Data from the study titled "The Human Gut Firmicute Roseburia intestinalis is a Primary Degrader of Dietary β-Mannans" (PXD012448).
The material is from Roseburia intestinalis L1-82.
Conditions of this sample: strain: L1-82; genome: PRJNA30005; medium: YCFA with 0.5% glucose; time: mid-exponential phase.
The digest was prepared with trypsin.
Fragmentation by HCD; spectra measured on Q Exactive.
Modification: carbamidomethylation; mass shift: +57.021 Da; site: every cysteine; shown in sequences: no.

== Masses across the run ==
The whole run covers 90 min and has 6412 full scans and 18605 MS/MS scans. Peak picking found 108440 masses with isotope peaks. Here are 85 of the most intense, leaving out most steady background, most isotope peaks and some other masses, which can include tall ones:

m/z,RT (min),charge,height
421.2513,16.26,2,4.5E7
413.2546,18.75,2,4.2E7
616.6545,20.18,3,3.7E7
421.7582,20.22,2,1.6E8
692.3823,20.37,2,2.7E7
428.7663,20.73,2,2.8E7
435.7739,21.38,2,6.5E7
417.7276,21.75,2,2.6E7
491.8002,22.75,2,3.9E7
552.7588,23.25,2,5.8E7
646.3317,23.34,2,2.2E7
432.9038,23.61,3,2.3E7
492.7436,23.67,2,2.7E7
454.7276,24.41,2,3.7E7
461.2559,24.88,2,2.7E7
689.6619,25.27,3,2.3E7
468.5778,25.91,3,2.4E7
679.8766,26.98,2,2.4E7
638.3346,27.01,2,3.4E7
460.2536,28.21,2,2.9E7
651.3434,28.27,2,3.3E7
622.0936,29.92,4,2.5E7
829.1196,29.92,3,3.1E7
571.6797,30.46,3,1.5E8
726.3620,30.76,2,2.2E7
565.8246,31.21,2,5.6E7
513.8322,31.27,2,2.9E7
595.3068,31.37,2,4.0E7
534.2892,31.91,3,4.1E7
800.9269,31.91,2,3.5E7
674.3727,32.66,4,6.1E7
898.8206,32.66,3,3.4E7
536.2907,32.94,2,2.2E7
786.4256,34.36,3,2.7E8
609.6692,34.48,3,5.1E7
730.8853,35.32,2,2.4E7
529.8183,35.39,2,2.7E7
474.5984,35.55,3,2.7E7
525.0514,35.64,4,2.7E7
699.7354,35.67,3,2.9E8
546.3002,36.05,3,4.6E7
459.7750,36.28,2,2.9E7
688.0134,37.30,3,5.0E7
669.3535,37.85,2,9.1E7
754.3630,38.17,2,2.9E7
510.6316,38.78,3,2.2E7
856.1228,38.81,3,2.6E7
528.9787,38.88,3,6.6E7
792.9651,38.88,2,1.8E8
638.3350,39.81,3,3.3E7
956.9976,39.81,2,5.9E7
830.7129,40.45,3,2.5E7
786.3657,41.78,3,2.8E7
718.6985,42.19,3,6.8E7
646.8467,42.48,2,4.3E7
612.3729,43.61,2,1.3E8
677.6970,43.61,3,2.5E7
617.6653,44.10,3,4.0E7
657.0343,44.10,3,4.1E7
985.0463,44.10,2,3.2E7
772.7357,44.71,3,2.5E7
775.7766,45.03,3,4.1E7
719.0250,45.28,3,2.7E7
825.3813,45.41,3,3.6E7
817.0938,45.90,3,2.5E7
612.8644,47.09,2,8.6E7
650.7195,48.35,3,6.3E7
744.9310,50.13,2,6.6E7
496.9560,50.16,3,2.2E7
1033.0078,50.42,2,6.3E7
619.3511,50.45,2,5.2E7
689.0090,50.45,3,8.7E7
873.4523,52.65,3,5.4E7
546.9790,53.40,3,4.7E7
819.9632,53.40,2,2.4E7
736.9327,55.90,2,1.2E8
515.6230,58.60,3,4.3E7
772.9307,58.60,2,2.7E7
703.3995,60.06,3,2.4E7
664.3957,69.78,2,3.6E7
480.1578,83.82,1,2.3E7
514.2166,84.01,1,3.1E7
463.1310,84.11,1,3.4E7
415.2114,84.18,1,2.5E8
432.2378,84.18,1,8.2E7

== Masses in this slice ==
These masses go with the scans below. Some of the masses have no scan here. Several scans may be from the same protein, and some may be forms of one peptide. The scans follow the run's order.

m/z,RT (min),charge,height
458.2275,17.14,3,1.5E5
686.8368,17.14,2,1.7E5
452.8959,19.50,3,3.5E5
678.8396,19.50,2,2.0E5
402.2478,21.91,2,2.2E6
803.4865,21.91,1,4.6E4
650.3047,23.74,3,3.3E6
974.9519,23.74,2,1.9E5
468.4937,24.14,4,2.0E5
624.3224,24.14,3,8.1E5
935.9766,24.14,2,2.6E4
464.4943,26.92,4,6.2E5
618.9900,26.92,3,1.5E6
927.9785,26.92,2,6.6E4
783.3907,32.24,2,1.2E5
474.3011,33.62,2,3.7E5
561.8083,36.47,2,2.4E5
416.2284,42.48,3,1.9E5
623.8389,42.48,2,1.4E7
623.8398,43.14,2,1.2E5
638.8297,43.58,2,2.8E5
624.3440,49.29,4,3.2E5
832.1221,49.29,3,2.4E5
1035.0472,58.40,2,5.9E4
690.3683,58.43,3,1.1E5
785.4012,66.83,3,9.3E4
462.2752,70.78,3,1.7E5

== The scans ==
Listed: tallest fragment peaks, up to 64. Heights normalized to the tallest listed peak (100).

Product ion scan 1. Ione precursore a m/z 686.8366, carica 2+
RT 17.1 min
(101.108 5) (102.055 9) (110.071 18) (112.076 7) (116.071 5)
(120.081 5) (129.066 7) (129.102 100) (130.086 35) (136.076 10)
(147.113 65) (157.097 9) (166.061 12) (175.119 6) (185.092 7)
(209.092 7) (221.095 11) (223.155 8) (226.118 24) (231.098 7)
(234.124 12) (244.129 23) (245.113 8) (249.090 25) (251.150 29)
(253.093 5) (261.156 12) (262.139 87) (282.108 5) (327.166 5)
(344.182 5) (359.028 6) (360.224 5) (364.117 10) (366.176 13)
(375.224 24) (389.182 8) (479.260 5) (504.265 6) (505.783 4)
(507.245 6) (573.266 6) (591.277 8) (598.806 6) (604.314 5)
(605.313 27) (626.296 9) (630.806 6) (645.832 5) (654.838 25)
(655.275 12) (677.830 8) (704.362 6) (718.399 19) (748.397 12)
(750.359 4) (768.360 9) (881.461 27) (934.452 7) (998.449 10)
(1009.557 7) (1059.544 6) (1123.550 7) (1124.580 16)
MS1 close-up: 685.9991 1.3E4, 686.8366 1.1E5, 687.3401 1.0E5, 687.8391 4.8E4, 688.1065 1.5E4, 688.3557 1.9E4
Proposed peptides:
1. M(ox)TDKYITEIDK (secure)
Explained peaks:
(101.108 5)[Imm-K] (102.055 9)[Imm-E] (110.071 18)[unknown] (112.076 7)[unknown] (116.071 5)[unknown]
(120.081 5)[unknown] (129.066 7)[unknown] (129.102 100)[y(1)-H2O] (130.086 35)[y(1)-NH3] (136.076 10)[Imm-Y]
(147.113 65)[y(1)] (157.097 9)[unknown] (166.061 12)[unknown] (175.119 6)[unknown] (185.092 7)[b(2)-CH4SO]
(209.092 7)[unknown] (221.095 11)[a(2)] (223.155 8)[unknown] (226.118 24)[unknown] (231.098 7)[int. TE]
(234.124 12)[unknown] (244.129 23)[y(2)-H2O] (245.113 8)[y(2)-NH3] (249.090 25)[b(2)] (251.150 29)[unknown]
(253.093 5)[unknown] (261.156 12)[unknown] (262.139 87)[y(2)] (282.108 5)[unknown] (327.166 5)[unknown]
(344.182 5)[int. ITE] (359.028 6)[unknown] (360.224 5)[unknown] (364.117 10)[b(3)] (366.176 13)[unknown]
(375.224 24)[y(3)] (389.182 8)[unknown] (479.260 5)[unknown] (504.265 6)[y(4)] (505.783 4)[unknown]
(507.245 6)[int. YITE] (573.266 6)[unknown] (591.277 8)[b(5)-CH4SO] (598.806 6)[unknown] (604.314 5)[y(10)-H2O 2+]
(605.313 27)[y(5)] (626.296 9)[unknown] (630.806 6)[unknown] (645.832 5)[unknown] (654.838 25)[prec-CH4SO 2+]
(655.275 12)[b(5)] (677.830 8)[prec-H2O 2+] (704.362 6)[b(6)-CH4SO] (718.399 19)[y(6)] (748.397 12)[unknown]
(750.359 4)[unknown] (768.360 9)[b(6)] (881.461 27)[y(7)] (934.452 7)[b(8)-CH4SO] (998.449 10)[b(8)]
(1009.557 7)[y(8)] (1059.544 6)[unknown] (1123.550 7)[unknown] (1124.580 16)[y(9)]

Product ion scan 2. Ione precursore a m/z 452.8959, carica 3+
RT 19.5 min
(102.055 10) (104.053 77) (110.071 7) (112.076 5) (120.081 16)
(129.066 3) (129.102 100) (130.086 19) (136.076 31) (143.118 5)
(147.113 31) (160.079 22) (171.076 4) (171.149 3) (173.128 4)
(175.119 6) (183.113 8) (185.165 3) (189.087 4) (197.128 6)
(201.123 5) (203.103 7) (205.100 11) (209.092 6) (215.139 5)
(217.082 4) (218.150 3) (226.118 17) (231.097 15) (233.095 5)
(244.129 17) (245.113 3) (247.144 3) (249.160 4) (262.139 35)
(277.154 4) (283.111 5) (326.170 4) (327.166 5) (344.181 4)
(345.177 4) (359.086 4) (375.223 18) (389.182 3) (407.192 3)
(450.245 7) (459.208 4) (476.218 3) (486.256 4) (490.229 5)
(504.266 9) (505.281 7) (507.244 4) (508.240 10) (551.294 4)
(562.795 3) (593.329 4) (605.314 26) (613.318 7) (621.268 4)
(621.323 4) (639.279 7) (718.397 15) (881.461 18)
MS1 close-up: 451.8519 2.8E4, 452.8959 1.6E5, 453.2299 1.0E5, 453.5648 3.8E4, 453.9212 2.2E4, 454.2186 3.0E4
Relative to scan 1, the neutral mass is about 15.99 Da lighter. The peaks in common include scan 1's y(1), y(2), y(3), y(4), y(5), y(6) and y(7). Moved by the same mass: scan 1's b(2) to 233.10, b(5) to 639.28.
Proposed peptides:
1. MTDKYITEIDK (secure)
Explained peaks:
(102.055 10)[Imm-E] (104.053 77)[Imm-M] (110.071 7)[unknown] (112.076 5)[unknown] (120.081 16)[unknown]
(129.066 3)[unknown] (129.102 100)[y(1)-H2O] (130.086 19)[y(1)-NH3] (136.076 31)[Imm-Y] (143.118 5)[unknown]
(147.113 31)[y(1)] (160.079 22)[unknown] (171.076 4)[unknown] (171.149 3)[unknown] (173.128 4)[unknown]
(175.119 6)[unknown] (183.113 8)[unknown] (185.165 3)[unknown] (189.087 4)[int. TD-CO] (197.128 6)[int. IT-H2O]
(201.123 5)[unknown] (203.103 7)[int. TE-CO] (205.100 11)[a(2)] (209.092 6)[unknown] (215.139 5)[int. IT]
(217.082 4)[int. TD] (218.150 3)[unknown] (226.118 17)[unknown] (231.097 15)[int. TE] (233.095 5)[b(2)]
(244.129 17)[y(2)-H2O] (245.113 3)[y(2)-NH3] (247.144 3)[unknown] (249.160 4)[int. YI-CO] (262.139 35)[y(2)]
(277.154 4)[int. YI] (283.111 5)[unknown] (326.170 4)[int. ITE-H2O] (327.166 5)[int. TDK-H2O] (344.181 4)[int. ITE]
(345.177 4)[int. TDK] (359.086 4)[unknown] (375.223 18)[y(3)] (389.182 3)[unknown] (407.192 3)[int. DKY]
(450.245 7)[unknown] (459.208 4)[int. TEID] (476.218 3)[b(4)] (486.256 4)[y(4)-H2O] (490.229 5)[unknown]
(504.266 9)[y(4)] (505.281 7)[y(8) 2+] (507.244 4)[int. YITE] (508.240 10)[int. TDKY] (551.294 4)[unknown]
(562.795 3)[y(9) 2+] (593.329 4)[unknown] (605.314 26)[y(5)] (613.318 7)[y(10) 2+] (621.268 4)[b(5)-H2O]
(621.323 4)[unknown] (639.279 7)[b(5)] (718.397 15)[y(6)] (881.461 18)[y(7)]

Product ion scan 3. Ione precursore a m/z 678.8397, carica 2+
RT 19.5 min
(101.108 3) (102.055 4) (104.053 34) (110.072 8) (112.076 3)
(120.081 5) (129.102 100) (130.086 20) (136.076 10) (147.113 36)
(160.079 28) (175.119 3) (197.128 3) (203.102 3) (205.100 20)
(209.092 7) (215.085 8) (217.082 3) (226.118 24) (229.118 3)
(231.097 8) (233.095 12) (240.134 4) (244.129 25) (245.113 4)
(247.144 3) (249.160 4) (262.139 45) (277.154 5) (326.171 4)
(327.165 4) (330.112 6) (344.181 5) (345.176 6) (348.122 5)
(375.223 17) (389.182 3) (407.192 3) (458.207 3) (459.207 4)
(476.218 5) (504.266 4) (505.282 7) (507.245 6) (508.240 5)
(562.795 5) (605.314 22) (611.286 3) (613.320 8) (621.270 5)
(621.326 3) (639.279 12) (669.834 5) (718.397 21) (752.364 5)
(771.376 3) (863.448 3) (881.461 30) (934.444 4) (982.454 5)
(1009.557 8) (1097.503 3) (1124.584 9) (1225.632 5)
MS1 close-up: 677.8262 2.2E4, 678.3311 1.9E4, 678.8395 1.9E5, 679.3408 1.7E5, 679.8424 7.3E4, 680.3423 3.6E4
Same neutral mass as scan 2, at another charge and at about the same time. Shared peaks include that scan's y(3), y(4), y(5), y(6), y(7), y(8) 2+, y(9) 2+ and y(10) 2+.
Proposed peptides:
1. MTDKYITEIDK (secure)
Explained peaks:
(101.108 3)[Imm-K] (102.055 4)[Imm-E] (104.053 34)[Imm-M] (110.072 8)[unknown] (112.076 3)[unknown]
(120.081 5)[unknown] (129.102 100)[y(1)-H2O] (130.086 20)[y(1)-NH3] (136.076 10)[Imm-Y] (147.113 36)[y(1)]
(160.079 28)[unknown] (175.119 3)[unknown] (197.128 3)[unknown] (203.102 3)[int. TE-CO] (205.100 20)[a(2)]
(209.092 7)[unknown] (215.085 8)[b(2)-H2O] (217.082 3)[int. TD] (226.118 24)[unknown] (229.118 3)[int. ID]
(231.097 8)[int. TE] (233.095 12)[b(2)] (240.134 4)[unknown] (244.129 25)[y(2)-H2O] (245.113 4)[y(2)-NH3]
(247.144 3)[unknown] (249.160 4)[int. YI-CO] (262.139 45)[y(2)] (277.154 5)[int. YI] (326.171 4)[int. ITE-H2O]
(327.165 4)[int. TDK-H2O] (330.112 6)[b(3)-H2O] (344.181 5)[int. ITE] (345.176 6)[int. TDK] (348.122 5)[b(3)]
(375.223 17)[y(3)] (389.182 3)[unknown] (407.192 3)[int. DKY] (458.207 3)[b(4)-H2O] (459.207 4)[int. TEID]
(476.218 5)[b(4)] (504.266 4)[y(4)] (505.282 7)[y(8) 2+] (507.245 6)[int. YITE] (508.240 5)[int. TDKY]
(562.795 5)[y(9) 2+] (605.314 22)[y(5)] (611.286 3)[a(5)] (613.320 8)[y(10) 2+] (621.270 5)[b(5)-H2O]
(621.326 3)[unknown] (639.279 12)[b(5)] (669.834 5)[prec-H2O 2+] (718.397 21)[y(6)] (752.364 5)[b(6)]
(771.376 3)[unknown] (863.448 3)[y(7)-H2O] (881.461 30)[y(7)] (934.444 4)[unknown] (982.454 5)[b(8)]
(1009.557 8)[y(8)] (1097.503 3)[unknown] (1124.584 9)[y(9)] (1225.632 5)[y(10)]

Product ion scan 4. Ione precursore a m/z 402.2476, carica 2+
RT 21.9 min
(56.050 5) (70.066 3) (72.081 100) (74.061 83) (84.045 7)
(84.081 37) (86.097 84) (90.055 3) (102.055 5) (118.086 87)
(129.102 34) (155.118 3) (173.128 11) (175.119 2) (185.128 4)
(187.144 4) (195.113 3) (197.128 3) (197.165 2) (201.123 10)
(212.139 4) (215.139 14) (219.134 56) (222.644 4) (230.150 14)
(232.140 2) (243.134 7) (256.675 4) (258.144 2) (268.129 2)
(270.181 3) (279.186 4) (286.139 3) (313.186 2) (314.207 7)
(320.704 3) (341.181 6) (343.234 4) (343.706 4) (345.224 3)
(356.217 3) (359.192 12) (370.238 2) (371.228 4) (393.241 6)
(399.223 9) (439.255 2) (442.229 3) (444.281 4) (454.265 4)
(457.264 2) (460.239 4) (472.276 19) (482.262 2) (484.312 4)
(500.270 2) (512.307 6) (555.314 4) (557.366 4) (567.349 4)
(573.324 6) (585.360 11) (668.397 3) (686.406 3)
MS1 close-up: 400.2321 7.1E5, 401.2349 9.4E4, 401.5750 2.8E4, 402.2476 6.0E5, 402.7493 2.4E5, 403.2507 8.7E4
Proposed peptides:
1. TKEILTV (secure)
Explained peaks:
(56.050 5)[unknown] (70.066 3)[unknown] (72.081 100)[Imm-V] (74.061 83)[a(1)] (84.045 7)[Imm-E-H2O]
(84.081 37)[Imm-K-NH3] (86.097 84)[Imm-L/I] (90.055 3)[unknown] (102.055 5)[Imm-E] (118.086 87)[y(1)]
(129.102 34)[unknown] (155.118 3)[unknown] (173.128 11)[unknown] (175.119 2)[unknown] (185.128 4)[unknown]
(187.144 4)[int. LT-CO] (195.113 3)[unknown] (197.128 3)[int. LT-H2O] (197.165 2)[unknown] (201.123 10)[y(2)-H2O]
(212.139 4)[b(2)-H2O] (215.139 14)[int. LT] (219.134 56)[y(2)] (222.644 4)[unknown] (230.150 14)[b(2)]
(232.140 2)[unknown] (243.134 7)[int. EI] (256.675 4)[unknown] (258.144 2)[int. KE] (268.129 2)[unknown]
(270.181 3)[unknown] (279.186 4)[unknown] (286.139 3)[unknown] (313.186 2)[unknown] (314.207 7)[y(3)-H2O]
(320.704 3)[unknown] (341.181 6)[b(3)-H2O] (343.234 4)[unknown] (343.706 4)[b(6) 2+] (345.224 3)[unknown]
(356.217 3)[int. EIL] (359.192 12)[b(3)] (370.238 2)[unknown] (371.228 4)[int. KEI] (393.241 6)[prec-H2O 2+]
(399.223 9)[unknown] (439.255 2)[unknown] (442.229 3)[unknown] (444.281 4)[a(4)] (454.265 4)[b(4)-H2O]
(457.264 2)[int. EILT] (460.239 4)[unknown] (472.276 19)[b(4)] (482.262 2)[unknown] (484.312 4)[int. KEIL]
(500.270 2)[unknown] (512.307 6)[unknown] (555.314 4)[unknown] (557.366 4)[a(5)] (567.349 4)[b(5)-H2O]
(573.324 6)[unknown] (585.360 11)[b(5)] (668.397 3)[b(6)-H2O] (686.406 3)[b(6)]

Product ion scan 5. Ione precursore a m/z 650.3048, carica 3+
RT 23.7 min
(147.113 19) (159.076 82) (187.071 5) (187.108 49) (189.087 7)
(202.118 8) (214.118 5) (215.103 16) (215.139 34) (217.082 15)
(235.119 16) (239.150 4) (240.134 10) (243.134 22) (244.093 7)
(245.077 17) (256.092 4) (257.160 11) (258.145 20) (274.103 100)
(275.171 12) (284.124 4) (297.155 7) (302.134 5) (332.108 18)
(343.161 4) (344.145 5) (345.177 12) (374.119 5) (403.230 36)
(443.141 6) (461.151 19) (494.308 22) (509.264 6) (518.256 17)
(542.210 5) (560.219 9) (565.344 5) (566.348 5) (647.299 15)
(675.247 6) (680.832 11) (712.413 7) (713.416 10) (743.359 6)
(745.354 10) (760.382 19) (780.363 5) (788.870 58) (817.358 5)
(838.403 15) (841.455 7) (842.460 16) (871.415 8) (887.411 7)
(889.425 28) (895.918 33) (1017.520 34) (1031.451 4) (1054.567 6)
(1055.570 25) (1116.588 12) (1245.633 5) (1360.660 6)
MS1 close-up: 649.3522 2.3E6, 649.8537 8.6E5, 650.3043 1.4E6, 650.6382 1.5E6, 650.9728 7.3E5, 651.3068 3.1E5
Proposed peptides:
1. SADVSEDEVKELEDGAQK (secure)
Explained peaks:
(147.113 19)[y(1)] (159.076 82)[b(2)] (187.071 5)[int. AD] (187.108 49)[int. VS] (189.087 7)[int. SE-CO]
(202.118 8)[y(4) 2+] (214.118 5)[unknown] (215.103 16)[int. DV] (215.139 34)[unknown] (217.082 15)[int. SE]
(235.119 16)[unknown] (239.150 4)[unknown] (240.134 10)[unknown] (243.134 22)[unknown] (244.093 7)[int. DGA]
(245.077 17)[int. ED] (256.092 4)[b(3)-H2O] (257.160 11)[y(2)-H2O] (258.145 20)[y(2)-NH3] (274.103 100)[b(3)]
(275.171 12)[y(2)] (284.124 4)[int. DVS-H2O] (297.155 7)[unknown] (302.134 5)[int. DVS] (332.108 18)[int. SED]
(343.161 4)[unknown] (344.145 5)[int. DEV] (345.177 12)[unknown] (374.119 5)[int. EDE] (403.230 36)[y(4)]
(443.141 6)[unknown] (461.151 19)[int. SEDE] (494.308 22)[unknown] (509.264 6)[y(9) 2+] (518.256 17)[y(5)]
(542.210 5)[unknown] (560.219 9)[unknown] (565.344 5)[unknown] (566.348 5)[unknown] (647.299 15)[y(6)]
(675.247 6)[unknown] (680.832 11)[y(12) 2+] (712.413 7)[unknown] (713.416 10)[unknown] (743.359 6)[y(7)-NH3]
(745.354 10)[y(13) 2+] (760.382 19)[y(7)] (780.363 5)[y(14)-NH3 2+] (788.870 58)[y(14) 2+] (817.358 5)[unknown]
(838.403 15)[y(15) 2+] (841.455 7)[unknown] (842.460 16)[unknown] (871.415 8)[y(8)-H2O] (887.411 7)[y(16)-NH3 2+]
(889.425 28)[y(8)] (895.918 33)[y(16) 2+] (1017.520 34)[y(9)] (1031.451 4)[unknown] (1054.567 6)[unknown]
(1055.570 25)[unknown] (1116.588 12)[y(10)] (1245.633 5)[y(11)] (1360.660 6)[y(12)]
Apparently also in the isolation window: LEGGVEFAPHIK/2 at m/z 648.85, with 243.13 [b(2)], 494.31 [y(4)], 565.34 [y(5)], 712.41 [y(6)], 841.46 [y(7)], 1054.57 [y(10)]

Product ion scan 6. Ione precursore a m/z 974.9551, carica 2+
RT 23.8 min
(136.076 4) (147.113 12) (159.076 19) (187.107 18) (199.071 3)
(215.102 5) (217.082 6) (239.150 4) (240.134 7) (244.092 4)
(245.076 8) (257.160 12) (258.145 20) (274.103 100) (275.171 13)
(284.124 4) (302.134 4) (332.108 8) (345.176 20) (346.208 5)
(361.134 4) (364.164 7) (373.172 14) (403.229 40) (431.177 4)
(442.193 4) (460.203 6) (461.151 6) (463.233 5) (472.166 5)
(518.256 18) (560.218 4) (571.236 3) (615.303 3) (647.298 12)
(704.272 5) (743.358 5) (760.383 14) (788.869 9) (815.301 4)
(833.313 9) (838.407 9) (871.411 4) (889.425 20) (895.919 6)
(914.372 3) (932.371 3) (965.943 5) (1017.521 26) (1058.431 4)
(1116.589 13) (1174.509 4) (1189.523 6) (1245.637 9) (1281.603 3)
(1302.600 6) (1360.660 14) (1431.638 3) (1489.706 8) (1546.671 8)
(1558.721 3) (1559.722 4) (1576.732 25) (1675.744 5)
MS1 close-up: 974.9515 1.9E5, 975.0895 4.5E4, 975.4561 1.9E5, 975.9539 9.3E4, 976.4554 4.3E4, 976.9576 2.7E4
The same neutral mass as scan 5, at another charge and at about the same time. The peaks in common include scan 5's y(8), y(9), y(10), y(11), y(12), y(14) 2+, y(15) 2+ and y(16) 2+.
Proposed peptides:
1. SADVSEDEVKELEDGAQK (secure)
Explained peaks:
(136.076 4)[unknown] (147.113 12)[y(1)] (159.076 19)[b(2)] (187.107 18)[int. VS] (199.071 3)[int. SE-H2O]
(215.102 5)[int. DV] (217.082 6)[int. SE] (239.150 4)[unknown] (240.134 7)[unknown] (244.092 4)[int. DGA]
(245.076 8)[int. ED] (257.160 12)[y(2)-H2O] (258.145 20)[y(2)-NH3] (274.103 100)[b(3)] (275.171 13)[y(2)]
(284.124 4)[int. DVS-H2O] (302.134 4)[int. DVS] (332.108 8)[int. SED] (345.176 20)[a(4)] (346.208 5)[y(3)]
(361.134 4)[unknown] (364.164 7)[unknown] (373.172 14)[b(4)] (403.229 40)[y(4)] (431.177 4)[int. DVSE]
(442.193 4)[b(5)-H2O] (460.203 6)[b(5)] (461.151 6)[int. SEDE] (463.233 5)[unknown] (472.166 5)[unknown]
(518.256 18)[y(5)] (560.218 4)[unknown] (571.236 3)[b(6)-H2O] (615.303 3)[unknown] (647.298 12)[y(6)]
(704.272 5)[b(7)] (743.358 5)[y(7)-NH3] (760.383 14)[y(7)] (788.869 9)[y(14) 2+] (815.301 4)[b(8)-H2O]
(833.313 9)[b(8)] (838.407 9)[y(15) 2+] (871.411 4)[y(8)-H2O] (889.425 20)[y(8)] (895.919 6)[y(16) 2+]
(914.372 3)[b(9)-H2O] (932.371 3)[unknown] (965.943 5)[prec-H2O 2+] (1017.521 26)[y(9)] (1058.431 4)[unknown]
(1116.589 13)[y(10)] (1174.509 4)[unknown] (1189.523 6)[b(11)] (1245.637 9)[y(11)] (1281.603 3)[unknown]
(1302.600 6)[b(12)] (1360.660 14)[y(12)] (1431.638 3)[b(13)] (1489.706 8)[y(13)] (1546.671 8)[b(14)]
(1558.721 3)[y(14)-H2O] (1559.722 4)[y(14)-H2O isotope] (1576.732 25)[y(14)] (1675.744 5)[unknown]

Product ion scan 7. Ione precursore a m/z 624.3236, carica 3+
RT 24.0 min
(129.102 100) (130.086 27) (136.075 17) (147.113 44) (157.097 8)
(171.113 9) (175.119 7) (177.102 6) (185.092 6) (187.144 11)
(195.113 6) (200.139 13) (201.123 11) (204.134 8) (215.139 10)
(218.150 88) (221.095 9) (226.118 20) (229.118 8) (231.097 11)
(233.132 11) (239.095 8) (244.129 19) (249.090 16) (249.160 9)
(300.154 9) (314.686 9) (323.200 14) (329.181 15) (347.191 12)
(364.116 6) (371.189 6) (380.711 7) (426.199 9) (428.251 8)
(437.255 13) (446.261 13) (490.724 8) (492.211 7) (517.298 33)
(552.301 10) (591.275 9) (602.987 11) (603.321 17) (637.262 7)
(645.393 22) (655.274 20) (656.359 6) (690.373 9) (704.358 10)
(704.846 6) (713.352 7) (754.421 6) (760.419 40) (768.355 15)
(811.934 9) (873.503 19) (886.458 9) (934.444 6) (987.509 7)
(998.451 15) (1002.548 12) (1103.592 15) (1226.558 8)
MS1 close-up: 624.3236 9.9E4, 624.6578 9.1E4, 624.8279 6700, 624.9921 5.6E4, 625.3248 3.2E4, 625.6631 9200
Relative to scan 1, the neutral mass is about 498.29 Da heavier. The peaks in common include that scan's b(2), b(3), b(5), b(6), b(8) and y(1). Moved by the same mass: that scan's y(2) to 760.42 (y(7) here), y(3) to 873.50 (y(8) here), y(4) to 1002.55 (y(9) here), y(5) to 1103.59 (y(10) here).
Proposed peptides:
1. M(ox)TDKYITEIDKAVEAK (secure)
Explained peaks:
(129.102 100)[y(1)-H2O] (130.086 27)[y(1)-NH3] (136.075 17)[Imm-Y] (147.113 44)[y(1)] (157.097 8)[unknown]
(171.113 9)[int. AV] (175.119 7)[unknown] (177.102 6)[unknown] (185.092 6)[b(2)-CH4SO] (187.144 11)[int. IT-CO]
(195.113 6)[unknown] (200.139 13)[y(2)-H2O] (201.123 11)[y(2)-NH3] (204.134 8)[unknown] (215.139 10)[int. IT]
(218.150 88)[y(2)] (221.095 9)[a(2)] (226.118 20)[unknown] (229.118 8)[int. ID] (231.097 11)[int. TE]
(233.132 11)[unknown] (239.095 8)[unknown] (244.129 19)[int. DK] (249.090 16)[b(2)] (249.160 9)[unknown]
(300.154 9)[int. AVE] (314.686 9)[y(6)-NH3 2+] (323.200 14)[y(6) 2+] (329.181 15)[y(3)-H2O] (347.191 12)[y(3)]
(364.116 6)[b(3)] (371.189 6)[int. AVEA] (380.711 7)[y(7) 2+] (426.199 9)[b(7)-H2O 2+] (428.251 8)[y(4)-H2O]
(437.255 13)[y(8) 2+] (446.261 13)[y(4)] (490.724 8)[b(8)-H2O 2+] (492.211 7)[b(4)] (517.298 33)[y(5)]
(552.301 10)[y(10) 2+] (591.275 9)[b(5)-CH4SO] (602.987 11)[prec-CH4SO 3+] (603.321 17)[prec-CH4SO 3+ isotope] (637.262 7)[b(5)-H2O]
(645.393 22)[y(6)] (655.274 20)[b(5)] (656.359 6)[unknown] (690.373 9)[y(12) 2+] (704.358 10)[b(6)-CH4SO]
(704.846 6)[unknown] (713.352 7)[b(12) 2+] (754.421 6)[y(13) 2+] (760.419 40)[y(7)] (768.355 15)[b(6)]
(811.934 9)[y(14) 2+] (873.503 19)[y(8)] (886.458 9)[unknown] (934.444 6)[unknown] (987.509 7)[unknown]
(998.451 15)[b(8)] (1002.548 12)[y(9)] (1103.592 15)[y(10)] (1226.558 8)[b(10)]

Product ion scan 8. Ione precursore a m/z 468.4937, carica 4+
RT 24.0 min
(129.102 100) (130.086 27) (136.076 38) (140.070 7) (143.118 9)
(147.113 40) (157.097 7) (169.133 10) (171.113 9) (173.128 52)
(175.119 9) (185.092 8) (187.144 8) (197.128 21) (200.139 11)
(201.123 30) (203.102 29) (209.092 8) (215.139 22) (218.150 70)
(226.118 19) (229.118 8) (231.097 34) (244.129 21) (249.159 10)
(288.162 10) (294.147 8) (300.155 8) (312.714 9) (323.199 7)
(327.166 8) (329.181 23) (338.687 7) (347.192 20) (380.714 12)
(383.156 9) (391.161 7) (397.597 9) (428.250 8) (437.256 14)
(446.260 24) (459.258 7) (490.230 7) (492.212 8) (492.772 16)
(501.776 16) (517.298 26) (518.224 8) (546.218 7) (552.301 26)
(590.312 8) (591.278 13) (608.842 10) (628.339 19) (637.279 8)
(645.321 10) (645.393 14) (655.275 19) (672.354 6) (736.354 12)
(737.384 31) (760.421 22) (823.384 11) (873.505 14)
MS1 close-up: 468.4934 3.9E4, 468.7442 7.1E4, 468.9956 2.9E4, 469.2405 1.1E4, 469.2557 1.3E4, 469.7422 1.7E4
The same neutral mass as scan 7, at another charge and at about the same time. Recurring here: scan 7's y(5), y(6), y(6) 2+, y(7), y(7) 2+, y(8), y(8) 2+ and y(10) 2+.
Proposed peptides:
1. M(ox)TDKYITEIDKAVEAK (secure)
Explained peaks:
(129.102 100)[y(1)-H2O] (130.086 27)[y(1)-NH3] (136.076 38)[Imm-Y] (140.070 7)[unknown] (143.118 9)[int. AV-CO]
(147.113 40)[y(1)] (157.097 7)[unknown] (169.133 10)[unknown] (171.113 9)[int. AV] (173.128 52)[unknown]
(175.119 9)[unknown] (185.092 8)[b(2)-CH4SO] (187.144 8)[int. IT-CO] (197.128 21)[int. IT-H2O] (200.139 11)[y(2)-H2O]
(201.123 30)[y(2)-NH3] (203.102 29)[int. TE-CO] (209.092 8)[unknown] (215.139 22)[int. IT] (218.150 70)[y(2)]
(226.118 19)[unknown] (229.118 8)[int. ID] (231.097 34)[int. TE] (244.129 21)[int. DK] (249.159 10)[unknown]
(288.162 10)[unknown] (294.147 8)[unknown] (300.155 8)[int. AVE] (312.714 9)[unknown] (323.199 7)[y(6) 2+]
(327.166 8)[unknown] (329.181 23)[y(3)-H2O] (338.687 7)[unknown] (347.192 20)[y(3)] (380.714 12)[y(7) 2+]
(383.156 9)[unknown] (391.161 7)[unknown] (397.597 9)[unknown] (428.250 8)[y(4)-H2O] (437.256 14)[y(8) 2+]
(446.260 24)[y(4)] (459.258 7)[unknown] (490.230 7)[unknown] (492.212 8)[b(4)] (492.772 16)[y(9)-H2O 2+]
(501.776 16)[y(9) 2+] (517.298 26)[y(5)] (518.224 8)[unknown] (546.218 7)[unknown] (552.301 26)[y(10) 2+]
(590.312 8)[unknown] (591.278 13)[b(5)-CH4SO] (608.842 10)[y(11) 2+] (628.339 19)[unknown] (637.279 8)[unknown]
(645.321 10)[unknown] (645.393 14)[y(6)] (655.275 19)[b(5)] (672.354 6)[unknown] (736.354 12)[unknown]
(737.384 31)[unknown] (760.421 22)[y(7)] (823.384 11)[unknown] (873.505 14)[y(8)]

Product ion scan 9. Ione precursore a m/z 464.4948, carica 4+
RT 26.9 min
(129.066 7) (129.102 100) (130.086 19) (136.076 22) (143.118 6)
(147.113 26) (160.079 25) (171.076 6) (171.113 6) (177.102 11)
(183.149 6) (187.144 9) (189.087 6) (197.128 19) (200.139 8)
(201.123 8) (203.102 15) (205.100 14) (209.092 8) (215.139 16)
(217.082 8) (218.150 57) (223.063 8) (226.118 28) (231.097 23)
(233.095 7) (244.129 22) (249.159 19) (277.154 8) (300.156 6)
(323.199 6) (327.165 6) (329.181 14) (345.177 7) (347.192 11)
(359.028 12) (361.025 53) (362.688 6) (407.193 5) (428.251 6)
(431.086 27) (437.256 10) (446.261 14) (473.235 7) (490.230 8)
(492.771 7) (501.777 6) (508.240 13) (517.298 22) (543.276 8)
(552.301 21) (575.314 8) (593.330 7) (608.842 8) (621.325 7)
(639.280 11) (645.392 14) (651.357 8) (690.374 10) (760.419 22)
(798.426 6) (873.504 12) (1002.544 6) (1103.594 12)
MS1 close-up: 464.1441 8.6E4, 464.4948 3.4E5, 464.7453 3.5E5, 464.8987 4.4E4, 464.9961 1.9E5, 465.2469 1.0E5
Against scan 8, this peptide measures about 16.00 Da lighter. Shared peaks include that scan's y(6), y(6) 2+, y(7), y(8), y(8) 2+, y(9) 2+, y(10) 2+ and y(11) 2+. Moved by the same mass: that scan's b(5) to 639.28.
Proposed peptides:
1. MTDKYITEIDKAVEAK (secure)
Explained peaks:
(129.066 7)[unknown] (129.102 100)[y(1)-H2O] (130.086 19)[y(1)-NH3] (136.076 22)[Imm-Y] (143.118 6)[int. AV-CO]
(147.113 26)[y(1)] (160.079 25)[unknown] (171.076 6)[unknown] (171.113 6)[int. AV] (177.102 11)[unknown]
(183.149 6)[unknown] (187.144 9)[int. IT-CO] (189.087 6)[int. TD-CO] (197.128 19)[int. IT-H2O] (200.139 8)[y(2)-H2O]
(201.123 8)[y(2)-NH3] (203.102 15)[int. TE-CO] (205.100 14)[a(2)] (209.092 8)[unknown] (215.139 16)[int. IT]
(217.082 8)[int. TD] (218.150 57)[y(2)] (223.063 8)[unknown] (226.118 28)[unknown] (231.097 23)[int. TE]
(233.095 7)[b(2)] (244.129 22)[int. DK] (249.159 19)[int. YI-CO] (277.154 8)[int. YI] (300.156 6)[int. AVE]
(323.199 6)[y(6) 2+] (327.165 6)[int. TDK-H2O] (329.181 14)[y(3)-H2O] (345.177 7)[int. TDK] (347.192 11)[y(3)]
(359.028 12)[unknown] (361.025 53)[unknown] (362.688 6)[unknown] (407.193 5)[int. DKY] (428.251 6)[y(4)-H2O]
(431.086 27)[unknown] (437.256 10)[y(8) 2+] (446.261 14)[y(4)] (473.235 7)[unknown] (490.230 8)[unknown]
(492.771 7)[y(9)-H2O 2+] (501.777 6)[y(9) 2+] (508.240 13)[int. TDKY] (517.298 22)[y(5)] (543.276 8)[unknown]
(552.301 21)[y(10) 2+] (575.314 8)[y(15) 3+] (593.330 7)[unknown] (608.842 8)[y(11) 2+] (621.325 7)[unknown]
(639.280 11)[b(5)] (645.392 14)[y(6)] (651.357 8)[unknown] (690.374 10)[y(12) 2+] (760.419 22)[y(7)]
(798.426 6)[unknown] (873.504 12)[y(8)] (1002.544 6)[y(9)] (1103.594 12)[y(10)]

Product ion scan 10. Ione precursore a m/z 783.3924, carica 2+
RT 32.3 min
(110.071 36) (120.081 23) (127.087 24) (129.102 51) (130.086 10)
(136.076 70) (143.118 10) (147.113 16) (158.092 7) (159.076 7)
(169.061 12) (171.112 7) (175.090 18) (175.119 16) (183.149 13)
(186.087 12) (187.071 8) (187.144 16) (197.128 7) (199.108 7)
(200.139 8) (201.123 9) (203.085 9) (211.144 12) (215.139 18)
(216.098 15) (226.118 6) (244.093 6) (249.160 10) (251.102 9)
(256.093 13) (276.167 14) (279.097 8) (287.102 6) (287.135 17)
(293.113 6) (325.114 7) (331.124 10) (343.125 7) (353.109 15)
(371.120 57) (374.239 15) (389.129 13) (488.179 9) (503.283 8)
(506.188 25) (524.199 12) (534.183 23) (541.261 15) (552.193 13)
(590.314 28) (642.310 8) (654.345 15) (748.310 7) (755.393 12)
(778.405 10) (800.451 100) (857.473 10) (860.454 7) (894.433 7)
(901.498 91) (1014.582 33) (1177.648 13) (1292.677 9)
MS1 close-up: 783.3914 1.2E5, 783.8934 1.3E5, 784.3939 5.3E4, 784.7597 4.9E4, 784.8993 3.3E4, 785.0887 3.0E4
Proposed peptides:
1. EGSDYITPISENIK (secure)
Explained peaks:
(110.071 36)[unknown] (120.081 23)[unknown] (127.087 24)[unknown] (129.102 51)[y(1)-H2O] (130.086 10)[y(1)-NH3]
(136.076 70)[Imm-Y] (143.118 10)[unknown] (147.113 16)[y(1)] (158.092 7)[unknown] (159.076 7)[a(2)]
(169.061 12)[b(2)-H2O] (171.112 7)[int. TP-CO] (175.090 18)[unknown] (175.119 16)[unknown] (183.149 13)[int. PI-CO]
(186.087 12)[unknown] (187.071 8)[b(2)] (187.144 16)[int. IT-CO] (197.128 7)[int. IT-H2O] (199.108 7)[int. TP]
(200.139 8)[unknown] (201.123 9)[int. IS] (203.085 9)[unknown] (211.144 12)[int. PI] (215.139 18)[int. IT]
(216.098 15)[int. EN-CO] (226.118 6)[unknown] (244.093 6)[int. EN] (249.160 10)[unknown] (251.102 9)[int. DY-CO]
(256.093 13)[b(3)-H2O] (276.167 14)[unknown] (279.097 8)[int. DY] (287.102 6)[unknown] (287.135 17)[unknown]
(293.113 6)[unknown] (325.114 7)[unknown] (331.124 10)[int. SEN] (343.125 7)[unknown] (353.109 15)[unknown]
(371.120 57)[b(4)-H2O] (374.239 15)[y(3)] (389.129 13)[b(4)] (488.179 9)[unknown] (503.283 8)[y(4)]
(506.188 25)[unknown] (524.199 12)[a(5)] (534.183 23)[b(5)-H2O] (541.261 15)[int. PISEN] (552.193 13)[b(5)]
(590.314 28)[y(5)] (642.310 8)[unknown] (654.345 15)[int. PISENI] (748.310 7)[b(7)-H2O] (755.393 12)[unknown]
(778.405 10)[unknown] (800.451 100)[y(7)] (857.473 10)[unknown] (860.454 7)[unknown] (894.433 7)[unknown]
(901.498 91)[y(8)] (1014.582 33)[y(9)] (1177.648 13)[y(10)] (1292.677 9)[y(11)]

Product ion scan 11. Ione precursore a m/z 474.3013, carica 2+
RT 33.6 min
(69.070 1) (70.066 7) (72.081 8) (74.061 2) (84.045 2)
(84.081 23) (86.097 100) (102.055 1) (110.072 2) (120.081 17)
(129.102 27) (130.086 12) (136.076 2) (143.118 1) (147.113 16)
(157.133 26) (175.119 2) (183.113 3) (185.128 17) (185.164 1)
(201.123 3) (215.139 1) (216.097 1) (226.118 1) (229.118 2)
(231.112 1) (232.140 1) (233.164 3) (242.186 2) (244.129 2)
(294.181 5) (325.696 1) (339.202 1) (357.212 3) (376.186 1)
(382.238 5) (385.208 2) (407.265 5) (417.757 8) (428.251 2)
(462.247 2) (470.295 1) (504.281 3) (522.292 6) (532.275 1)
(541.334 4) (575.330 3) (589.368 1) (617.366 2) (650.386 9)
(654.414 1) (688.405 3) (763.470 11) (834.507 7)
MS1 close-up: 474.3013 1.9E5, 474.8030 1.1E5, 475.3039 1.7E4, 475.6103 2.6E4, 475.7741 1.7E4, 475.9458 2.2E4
Proposed peptides:
1. LALKDLFK (secure)
Explained peaks:
(69.070 1)[unknown] (70.066 7)[unknown] (72.081 8)[unknown] (74.061 2)[unknown] (84.045 2)[unknown]
(84.081 23)[Imm-K-NH3] (86.097 100)[Imm-L/I] (102.055 1)[unknown] (110.072 2)[unknown] (120.081 17)[Imm-F]
(129.102 27)[y(1)-H2O] (130.086 12)[y(1)-NH3] (136.076 2)[unknown] (143.118 1)[unknown] (147.113 16)[y(1)]
(157.133 26)[a(2)] (175.119 2)[unknown] (183.113 3)[unknown] (185.128 17)[b(2)] (185.164 1)[unknown]
(201.123 3)[int. DL-CO] (215.139 1)[unknown] (216.097 1)[unknown] (226.118 1)[unknown] (229.118 2)[int. DL]
(231.112 1)[unknown] (232.140 1)[unknown] (233.164 3)[unknown] (242.186 2)[int. LK] (244.129 2)[int. KD]
(294.181 5)[y(2)] (325.696 1)[y(5) 2+] (339.202 1)[unknown] (357.212 3)[int. LKD] (376.186 1)[int. DLF]
(382.238 5)[y(6) 2+] (385.208 2)[unknown] (407.265 5)[y(3)] (417.757 8)[y(7) 2+] (428.251 2)[int. ALKD]
(462.247 2)[unknown] (470.295 1)[int. LKDL] (504.281 3)[y(4)-H2O] (522.292 6)[y(4)] (532.275 1)[unknown]
(541.334 4)[b(5)] (575.330 3)[unknown] (589.368 1)[unknown] (617.366 2)[unknown] (650.386 9)[y(5)]
(654.414 1)[b(6)] (688.405 3)[unknown] (763.470 11)[y(6)] (834.507 7)[y(7)]

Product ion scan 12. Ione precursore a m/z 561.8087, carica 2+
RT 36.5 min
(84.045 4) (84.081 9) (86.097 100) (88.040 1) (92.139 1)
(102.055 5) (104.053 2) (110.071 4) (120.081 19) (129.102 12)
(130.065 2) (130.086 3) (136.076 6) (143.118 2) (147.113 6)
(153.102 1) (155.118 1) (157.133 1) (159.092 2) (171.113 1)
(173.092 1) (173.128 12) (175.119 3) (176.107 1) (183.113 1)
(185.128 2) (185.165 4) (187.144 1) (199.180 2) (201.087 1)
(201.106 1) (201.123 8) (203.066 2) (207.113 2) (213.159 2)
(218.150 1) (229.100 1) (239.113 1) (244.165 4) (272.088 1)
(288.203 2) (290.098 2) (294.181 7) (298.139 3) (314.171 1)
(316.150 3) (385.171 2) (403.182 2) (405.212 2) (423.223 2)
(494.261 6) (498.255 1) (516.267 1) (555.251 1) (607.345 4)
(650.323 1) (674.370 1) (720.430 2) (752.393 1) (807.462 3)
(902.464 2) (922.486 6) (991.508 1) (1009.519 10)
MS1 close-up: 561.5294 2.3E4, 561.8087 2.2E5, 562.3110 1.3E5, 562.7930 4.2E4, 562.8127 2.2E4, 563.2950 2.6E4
Proposed peptides:
1. ISDSLIAEFK (secure)
Explained peaks:
(84.045 4)[Imm-E-H2O] (84.081 9)[Imm-K-NH3] (86.097 100)[Imm-L/I] (88.040 1)[Imm-D] (92.139 1)[unknown]
(102.055 5)[Imm-E] (104.053 2)[unknown] (110.071 4)[unknown] (120.081 19)[Imm-F] (129.102 12)[y(1)-H2O]
(130.065 2)[unknown] (130.086 3)[y(1)-NH3] (136.076 6)[unknown] (143.118 2)[unknown] (147.113 6)[y(1)]
(153.102 1)[unknown] (155.118 1)[unknown] (157.133 1)[int. IA-CO] (159.092 2)[unknown] (171.113 1)[unknown]
(173.092 1)[int. AE-CO] (173.128 12)[a(2)] (175.119 3)[unknown] (176.107 1)[unknown] (183.113 1)[b(2)-H2O]
(185.128 2)[int. IA] (185.165 4)[unknown] (187.144 1)[unknown] (199.180 2)[unknown] (201.087 1)[int. AE]
(201.106 1)[unknown] (201.123 8)[b(2)] (203.066 2)[int. SD] (207.113 2)[unknown] (213.159 2)[unknown]
(218.150 1)[unknown] (229.100 1)[unknown] (239.113 1)[unknown] (244.165 4)[unknown] (272.088 1)[int. SDS-H2O]
(288.203 2)[unknown] (290.098 2)[int. SDS] (294.181 7)[y(2)] (298.139 3)[b(3)-H2O] (314.171 1)[int. IAE]
(316.150 3)[b(3)] (385.171 2)[b(4)-H2O] (403.182 2)[b(4)] (405.212 2)[y(3)-H2O] (423.223 2)[y(3)]
(494.261 6)[y(4)] (498.255 1)[b(5)-H2O] (516.267 1)[b(5)] (555.251 1)[unknown] (607.345 4)[y(5)]
(650.323 1)[unknown] (674.370 1)[unknown] (720.430 2)[y(6)] (752.393 1)[unknown] (807.462 3)[y(7)]
(902.464 2)[unknown] (922.486 6)[y(8)] (991.508 1)[y(9)-H2O] (1009.519 10)[y(9)]

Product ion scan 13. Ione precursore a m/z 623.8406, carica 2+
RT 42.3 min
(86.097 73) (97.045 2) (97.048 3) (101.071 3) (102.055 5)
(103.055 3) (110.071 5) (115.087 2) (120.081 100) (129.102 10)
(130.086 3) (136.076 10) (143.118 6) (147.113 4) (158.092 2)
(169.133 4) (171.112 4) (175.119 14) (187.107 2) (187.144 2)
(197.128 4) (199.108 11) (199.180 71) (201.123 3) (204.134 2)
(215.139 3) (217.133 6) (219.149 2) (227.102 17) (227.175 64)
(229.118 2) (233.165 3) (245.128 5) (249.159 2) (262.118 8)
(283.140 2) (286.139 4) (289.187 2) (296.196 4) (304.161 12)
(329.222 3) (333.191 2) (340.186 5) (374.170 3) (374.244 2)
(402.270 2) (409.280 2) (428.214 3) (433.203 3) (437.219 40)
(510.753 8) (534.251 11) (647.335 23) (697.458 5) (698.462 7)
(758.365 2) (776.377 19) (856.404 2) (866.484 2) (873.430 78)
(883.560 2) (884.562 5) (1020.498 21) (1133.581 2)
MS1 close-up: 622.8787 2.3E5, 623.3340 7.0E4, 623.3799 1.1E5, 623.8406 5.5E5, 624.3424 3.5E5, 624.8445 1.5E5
Proposed peptides:
1. LLFPELTEER (secure)
Explained peaks:
(86.097 73)[Imm-L/I] (97.045 2)[unknown] (97.048 3)[unknown] (101.071 3)[unknown] (102.055 5)[Imm-E]
(103.055 3)[unknown] (110.071 5)[unknown] (115.087 2)[unknown] (120.081 100)[Imm-F] (129.102 10)[unknown]
(130.086 3)[unknown] (136.076 10)[unknown] (143.118 6)[unknown] (147.113 4)[unknown] (158.092 2)[y(1)-NH3]
(169.133 4)[unknown] (171.112 4)[unknown] (175.119 14)[y(1)] (187.107 2)[unknown] (187.144 2)[int. LT-CO]
(197.128 4)[int. LT-H2O] (199.108 11)[int. PE-CO] (199.180 71)[a(2)] (201.123 3)[unknown] (204.134 2)[unknown]
(215.139 3)[int. LT] (217.133 6)[int. FP-CO] (219.149 2)[unknown] (227.102 17)[int. PE] (227.175 64)[b(2)]
(229.118 2)[unknown] (233.165 3)[unknown] (245.128 5)[int. FP] (249.159 2)[unknown] (262.118 8)[unknown]
(283.140 2)[unknown] (286.139 4)[unknown] (289.187 2)[unknown] (296.196 4)[unknown] (304.161 12)[y(2)]
(329.222 3)[unknown] (333.191 2)[unknown] (340.186 5)[int. PEL] (374.170 3)[int. FPE] (374.244 2)[b(3)]
(402.270 2)[unknown] (409.280 2)[unknown] (428.214 3)[y(7)-H2O 2+] (433.203 3)[y(3)] (437.219 40)[y(7) 2+]
(510.753 8)[y(8) 2+] (534.251 11)[y(4)] (647.335 23)[y(5)] (697.458 5)[unknown] (698.462 7)[unknown]
(758.365 2)[y(6)-H2O] (776.377 19)[y(6)] (856.404 2)[y(7)-NH3] (866.484 2)[unknown] (873.430 78)[y(7)]
(883.560 2)[unknown] (884.562 5)[unknown] (1020.498 21)[y(8)] (1133.581 2)[y(9)]
Apparently also in the isolation window: GGFVSVPVVLAAK/2 at m/z 622.38, with 147.11 [y(1)], 262.12 [b(3)], 289.19 [y(3)], 402.27 [y(4)], 697.46 [y(7)], 883.56 [y(9)]

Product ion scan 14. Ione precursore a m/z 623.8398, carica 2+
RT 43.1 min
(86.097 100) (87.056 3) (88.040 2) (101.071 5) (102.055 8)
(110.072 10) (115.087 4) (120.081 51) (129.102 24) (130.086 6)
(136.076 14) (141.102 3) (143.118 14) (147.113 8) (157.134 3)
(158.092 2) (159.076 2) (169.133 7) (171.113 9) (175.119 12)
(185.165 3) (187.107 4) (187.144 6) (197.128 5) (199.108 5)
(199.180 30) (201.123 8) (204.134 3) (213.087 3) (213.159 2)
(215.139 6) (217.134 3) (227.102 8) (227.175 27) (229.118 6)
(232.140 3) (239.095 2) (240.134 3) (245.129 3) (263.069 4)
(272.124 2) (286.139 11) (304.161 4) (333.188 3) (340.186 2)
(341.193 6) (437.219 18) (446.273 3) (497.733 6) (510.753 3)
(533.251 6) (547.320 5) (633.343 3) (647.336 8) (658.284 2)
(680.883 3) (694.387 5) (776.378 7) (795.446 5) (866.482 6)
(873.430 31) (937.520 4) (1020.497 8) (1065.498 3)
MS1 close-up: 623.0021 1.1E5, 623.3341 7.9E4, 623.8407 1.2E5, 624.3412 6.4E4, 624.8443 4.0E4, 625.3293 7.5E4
The same precursor as scan 13. Shared peaks include that scan's y(1), y(2), y(5), y(6), y(7), y(7) 2+, y(8) and y(8) 2+.
Proposed peptides:
1. LLFPELTEER (secure)
Explained peaks:
(86.097 100)[Imm-L/I] (87.056 3)[unknown] (88.040 2)[unknown] (101.071 5)[unknown] (102.055 8)[Imm-E]
(110.072 10)[unknown] (115.087 4)[unknown] (120.081 51)[Imm-F] (129.102 24)[unknown] (130.086 6)[unknown]
(136.076 14)[unknown] (141.102 3)[unknown] (143.118 14)[unknown] (147.113 8)[unknown] (157.134 3)[unknown]
(158.092 2)[y(1)-NH3] (159.076 2)[unknown] (169.133 7)[unknown] (171.113 9)[unknown] (175.119 12)[y(1)]
(185.165 3)[unknown] (187.107 4)[unknown] (187.144 6)[int. LT-CO] (197.128 5)[int. LT-H2O] (199.108 5)[int. PE-CO]
(199.180 30)[a(2)] (201.123 8)[unknown] (204.134 3)[unknown] (213.087 3)[unknown] (213.159 2)[unknown]
(215.139 6)[int. LT] (217.134 3)[int. FP-CO] (227.102 8)[int. PE] (227.175 27)[b(2)] (229.118 6)[unknown]
(232.140 3)[unknown] (239.095 2)[unknown] (240.134 3)[unknown] (245.129 3)[int. FP] (263.069 4)[unknown]
(272.124 2)[unknown] (286.139 11)[unknown] (304.161 4)[y(2)] (333.188 3)[unknown] (340.186 2)[int. PEL]
(341.193 6)[unknown] (437.219 18)[y(7) 2+] (446.273 3)[unknown] (497.733 6)[unknown] (510.753 3)[y(8) 2+]
(533.251 6)[unknown] (547.320 5)[unknown] (633.343 3)[unknown] (647.336 8)[y(5)] (658.284 2)[unknown]
(680.883 3)[unknown] (694.387 5)[unknown] (776.378 7)[y(6)] (795.446 5)[unknown] (866.482 6)[unknown]
(873.430 31)[y(7)] (937.520 4)[unknown] (1020.497 8)[y(8)] (1065.498 3)[unknown]

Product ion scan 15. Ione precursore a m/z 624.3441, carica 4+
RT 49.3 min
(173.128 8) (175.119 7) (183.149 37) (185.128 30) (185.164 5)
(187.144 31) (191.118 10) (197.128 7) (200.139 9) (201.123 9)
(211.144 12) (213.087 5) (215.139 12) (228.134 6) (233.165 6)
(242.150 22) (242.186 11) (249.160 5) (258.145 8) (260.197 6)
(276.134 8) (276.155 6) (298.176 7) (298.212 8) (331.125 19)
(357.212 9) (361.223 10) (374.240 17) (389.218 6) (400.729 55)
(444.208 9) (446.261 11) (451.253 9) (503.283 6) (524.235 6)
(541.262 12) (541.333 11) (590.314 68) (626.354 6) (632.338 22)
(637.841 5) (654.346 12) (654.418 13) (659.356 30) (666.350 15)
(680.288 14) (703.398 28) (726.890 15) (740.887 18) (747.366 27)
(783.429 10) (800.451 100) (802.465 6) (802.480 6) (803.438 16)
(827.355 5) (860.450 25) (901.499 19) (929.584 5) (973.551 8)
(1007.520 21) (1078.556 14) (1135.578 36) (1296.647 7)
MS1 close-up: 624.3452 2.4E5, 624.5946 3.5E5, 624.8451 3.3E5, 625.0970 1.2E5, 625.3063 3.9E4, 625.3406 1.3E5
Against scan 10, the neutral mass is about 928.58 Da heavier. The peaks in common include that scan's y(3), y(4), y(5), y(7) and y(8).
Proposed peptides:
1. LALKDLFKEGSDYITPISENIK (secure)
Explained peaks:
(173.128 8)[int. IS-CO] (175.119 7)[unknown] (183.149 37)[int. PI-CO] (185.128 30)[b(2)] (185.164 5)[unknown]
(187.144 31)[int. IT-CO] (191.118 10)[unknown] (197.128 7)[int. IT-H2O] (200.139 9)[int. NI-CO] (201.123 9)[int. IS]
(211.144 12)[int. PI] (213.087 5)[unknown] (215.139 12)[int. IT] (228.134 6)[int. NI] (233.165 6)[unknown]
(242.150 22)[unknown] (242.186 11)[y(2)-H2O] (249.160 5)[unknown] (258.145 8)[int. KE] (260.197 6)[y(2)]
(276.134 8)[unknown] (276.155 6)[unknown] (298.176 7)[int. PIS] (298.212 8)[b(3)] (331.125 19)[int. SEN]
(357.212 9)[y(3)-NH3] (361.223 10)[unknown] (374.240 17)[y(3)] (389.218 6)[unknown] (400.729 55)[y(7) 2+]
(444.208 9)[int. ISEN] (446.261 11)[unknown] (451.253 9)[y(8) 2+] (503.283 6)[y(4)] (524.235 6)[unknown]
(541.262 12)[int. PISEN] (541.333 11)[b(5)] (590.314 68)[y(5)] (626.354 6)[unknown] (632.338 22)[unknown]
(637.841 5)[unknown] (654.346 12)[int. PISENI] (654.418 13)[b(6)] (659.356 30)[b(12) 2+] (666.350 15)[unknown]
(680.288 14)[unknown] (703.398 28)[y(6)] (726.890 15)[unknown] (740.887 18)[b(13) 2+] (747.366 27)[unknown]
(783.429 10)[unknown] (800.451 100)[y(7)] (802.465 6)[unknown] (802.480 6)[unknown] (803.438 16)[unknown]
(827.355 5)[unknown] (860.450 25)[unknown] (901.499 19)[y(8)] (929.584 5)[b(8)] (973.551 8)[unknown]
(1007.520 21)[unknown] (1078.556 14)[unknown] (1135.578 36)[unknown] (1296.647 7)[unknown]

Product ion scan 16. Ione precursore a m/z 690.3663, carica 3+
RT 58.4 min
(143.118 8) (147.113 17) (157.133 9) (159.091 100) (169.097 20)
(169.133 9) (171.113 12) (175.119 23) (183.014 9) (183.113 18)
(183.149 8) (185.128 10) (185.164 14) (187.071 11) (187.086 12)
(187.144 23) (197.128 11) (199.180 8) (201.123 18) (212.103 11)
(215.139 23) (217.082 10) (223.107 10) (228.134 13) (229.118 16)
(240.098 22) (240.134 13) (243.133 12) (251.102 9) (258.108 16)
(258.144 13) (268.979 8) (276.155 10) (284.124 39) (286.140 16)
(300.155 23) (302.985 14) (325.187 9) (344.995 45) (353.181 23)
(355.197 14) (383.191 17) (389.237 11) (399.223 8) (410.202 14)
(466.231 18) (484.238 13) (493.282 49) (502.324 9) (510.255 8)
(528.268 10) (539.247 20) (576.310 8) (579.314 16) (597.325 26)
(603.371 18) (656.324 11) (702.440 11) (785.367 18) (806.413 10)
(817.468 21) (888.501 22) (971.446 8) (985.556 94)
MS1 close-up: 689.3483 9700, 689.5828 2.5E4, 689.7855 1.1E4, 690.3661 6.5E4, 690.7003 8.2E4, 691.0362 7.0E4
Proposed peptides:
1. EQLGEVEWLPADVTLIEK (secure)
Explained peaks:
(143.118 8)[int. LG-CO] (147.113 17)[y(1)] (157.133 9)[unknown] (159.091 100)[Imm-W] (169.097 20)[int. PA]
(169.133 9)[unknown] (171.113 12)[int. LG] (175.119 23)[unknown] (183.014 9)[unknown] (183.113 18)[int. VT-H2O]
(183.149 8)[unknown] (185.128 10)[unknown] (185.164 14)[unknown] (187.071 11)[int. GE] (187.086 12)[unknown]
(187.144 23)[int. TL-CO] (197.128 11)[int. TL-H2O] (199.180 8)[unknown] (201.123 18)[int. VT] (212.103 11)[unknown]
(215.139 23)[int. TL] (217.082 10)[unknown] (223.107 10)[unknown] (228.134 13)[unknown] (229.118 16)[int. EV]
(240.098 22)[b(2)-H2O] (240.134 13)[unknown] (243.133 12)[int. IE] (251.102 9)[unknown] (258.108 16)[b(2)]
(258.144 13)[y(2)-H2O] (268.979 8)[unknown] (276.155 10)[y(2)] (284.124 39)[int. PAD] (286.140 16)[int. GEV]
(300.155 23)[int. LGE] (302.985 14)[unknown] (325.187 9)[unknown] (344.995 45)[unknown] (353.181 23)[b(3)-H2O]
(355.197 14)[unknown] (383.191 17)[int. PADV] (389.237 11)[y(3)] (399.223 8)[int. LGEV] (410.202 14)[b(4)-H2O]
(466.231 18)[unknown] (484.238 13)[int. PADVT] (493.282 49)[y(9) 2+] (502.324 9)[y(4)] (510.255 8)[unknown]
(528.268 10)[unknown] (539.247 20)[b(5)-H2O] (576.310 8)[unknown] (579.314 16)[unknown] (597.325 26)[int. PADVTL]
(603.371 18)[y(5)] (656.324 11)[b(6)] (702.440 11)[y(6)] (785.367 18)[b(7)] (806.413 10)[unknown]
(817.468 21)[y(7)] (888.501 22)[y(8)] (971.446 8)[b(8)] (985.556 94)[y(9)]

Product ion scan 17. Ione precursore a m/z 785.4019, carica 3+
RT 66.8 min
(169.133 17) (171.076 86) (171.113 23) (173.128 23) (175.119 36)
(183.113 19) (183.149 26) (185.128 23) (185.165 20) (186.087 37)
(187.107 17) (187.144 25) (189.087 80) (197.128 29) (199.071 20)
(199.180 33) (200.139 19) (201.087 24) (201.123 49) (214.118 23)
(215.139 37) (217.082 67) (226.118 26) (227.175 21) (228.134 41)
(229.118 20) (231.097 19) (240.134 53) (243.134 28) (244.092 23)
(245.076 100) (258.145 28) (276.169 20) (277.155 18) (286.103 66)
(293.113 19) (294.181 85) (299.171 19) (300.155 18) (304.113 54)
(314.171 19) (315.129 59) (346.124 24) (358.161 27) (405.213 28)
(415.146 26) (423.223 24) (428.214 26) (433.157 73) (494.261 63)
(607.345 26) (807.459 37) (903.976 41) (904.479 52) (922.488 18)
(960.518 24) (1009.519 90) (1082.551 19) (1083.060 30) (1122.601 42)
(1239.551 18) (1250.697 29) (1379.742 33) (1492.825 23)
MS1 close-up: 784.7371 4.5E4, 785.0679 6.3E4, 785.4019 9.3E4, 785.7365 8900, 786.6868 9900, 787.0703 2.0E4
Proposed peptides:
1. STDEINAEIEKISDSLIAEFK isolated at M+2 (secure)
Explained peaks:
(169.133 17)[unknown] (171.076 86)[b(2)-H2O] (171.113 23)[unknown] (173.128 23)[int. IS-CO] (175.119 36)[unknown]
(183.113 19)[int. IS-H2O] (183.149 26)[unknown] (185.128 23)[int. IA] (185.165 20)[unknown] (186.087 37)[int. NA]
(187.107 17)[unknown] (187.144 25)[unknown] (189.087 80)[b(2)] (197.128 29)[unknown] (199.071 20)[int. TD-H2O]
(199.180 33)[int. LI-CO] (200.139 19)[int. IN-CO] (201.087 24)[int. AE] (201.123 49)[int. IS] (214.118 23)[unknown]
(215.139 37)[int. EI-CO] (217.082 67)[int. TD] (226.118 26)[unknown] (227.175 21)[int. LI] (228.134 41)[int. IN]
(229.118 20)[unknown] (231.097 19)[unknown] (240.134 53)[int. EK-H2O] (243.134 28)[int. EI] (244.092 23)[unknown]
(245.076 100)[int. DE] (258.145 28)[int. EK] (276.169 20)[y(2)-H2O] (277.155 18)[y(2)-NH3] (286.103 66)[b(3)-H2O]
(293.113 19)[unknown] (294.181 85)[y(2)] (299.171 19)[int. INA] (300.155 18)[unknown] (304.113 54)[b(3)]
(314.171 19)[int. AEI] (315.129 59)[int. NAE] (346.124 24)[int. TDE] (358.161 27)[int. DEI] (405.213 28)[y(3)-H2O]
(415.146 26)[b(4)-H2O] (423.223 24)[y(3)] (428.214 26)[int. EINA] (433.157 73)[b(4)] (494.261 63)[y(4)]
(607.345 26)[y(5)] (807.459 37)[y(7)] (903.976 41)[y(16) 2+] (904.479 52)[y(8)-H2O] (922.488 18)[y(8)]
(960.518 24)[y(17) 2+] (1009.519 90)[y(9)] (1082.551 19)[y(19) 2+] (1083.060 30)[y(19) 2+ isotope] (1122.601 42)[y(10)]
(1239.551 18)[unknown] (1250.697 29)[y(11)] (1379.742 33)[y(12)] (1492.825 23)[y(13)]

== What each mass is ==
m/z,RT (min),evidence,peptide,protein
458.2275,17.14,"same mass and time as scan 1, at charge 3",M(ox)TDKYITEIDK,frr
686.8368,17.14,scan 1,M(ox)TDKYITEIDK,frr
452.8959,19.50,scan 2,MTDKYITEIDK,frr
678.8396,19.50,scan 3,MTDKYITEIDK,frr
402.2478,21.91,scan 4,TKEILTV,frr
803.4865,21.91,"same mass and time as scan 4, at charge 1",TKEILTV,frr
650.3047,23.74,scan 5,SADVSEDEVKELEDGAQK,frr
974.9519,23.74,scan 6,SADVSEDEVKELEDGAQK,frr
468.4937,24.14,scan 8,M(ox)TDKYITEIDKAVEAK,frr
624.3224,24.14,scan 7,M(ox)TDKYITEIDKAVEAK,frr
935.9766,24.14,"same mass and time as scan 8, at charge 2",M(ox)TDKYITEIDKAVEAK,frr
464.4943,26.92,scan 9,MTDKYITEIDKAVEAK,frr
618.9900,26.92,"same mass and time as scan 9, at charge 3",MTDKYITEIDKAVEAK,frr
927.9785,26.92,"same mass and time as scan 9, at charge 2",MTDKYITEIDKAVEAK,frr
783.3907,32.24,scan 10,EGSDYITPISENIK,rsiV
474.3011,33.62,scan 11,LALKDLFK,rsiV
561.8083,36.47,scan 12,ISDSLIAEFK,rsiV
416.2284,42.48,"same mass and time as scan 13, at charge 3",LLFPELTEER,frr
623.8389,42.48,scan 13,LLFPELTEER,frr
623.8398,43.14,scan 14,LLFPELTEER,frr
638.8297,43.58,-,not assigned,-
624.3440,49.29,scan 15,LALKDLFKEGSDYITPISENIK,rsiV
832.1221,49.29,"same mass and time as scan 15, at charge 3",LALKDLFKEGSDYITPISENIK,rsiV
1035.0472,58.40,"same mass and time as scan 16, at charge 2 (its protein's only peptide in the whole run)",EQLGEVEWLPADVTLIEK,nudG (rests on one peptide)
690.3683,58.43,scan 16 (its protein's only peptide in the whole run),EQLGEVEWLPADVTLIEK,nudG (rests on one peptide)
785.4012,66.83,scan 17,STDEINAEIEKISDSLIAEFK isolated at M+2,rsiV
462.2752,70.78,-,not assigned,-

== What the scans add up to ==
- Scans 1, 2, 3, 4, 5, 6, 7, 8, 9, 13 and 14: 5 peptides of Ribosome-recycling factor (frr, C7GFX6). These scans cover residues 99-108 and 144-184 of its 184 residues.
- Scans 10, 11, 12, 15 and 17: 5 peptides of Anti-sigma-V factor RsiV (rsiV, C7G713). These scans cover residues 131-151 and 206-227 of its 302 residues.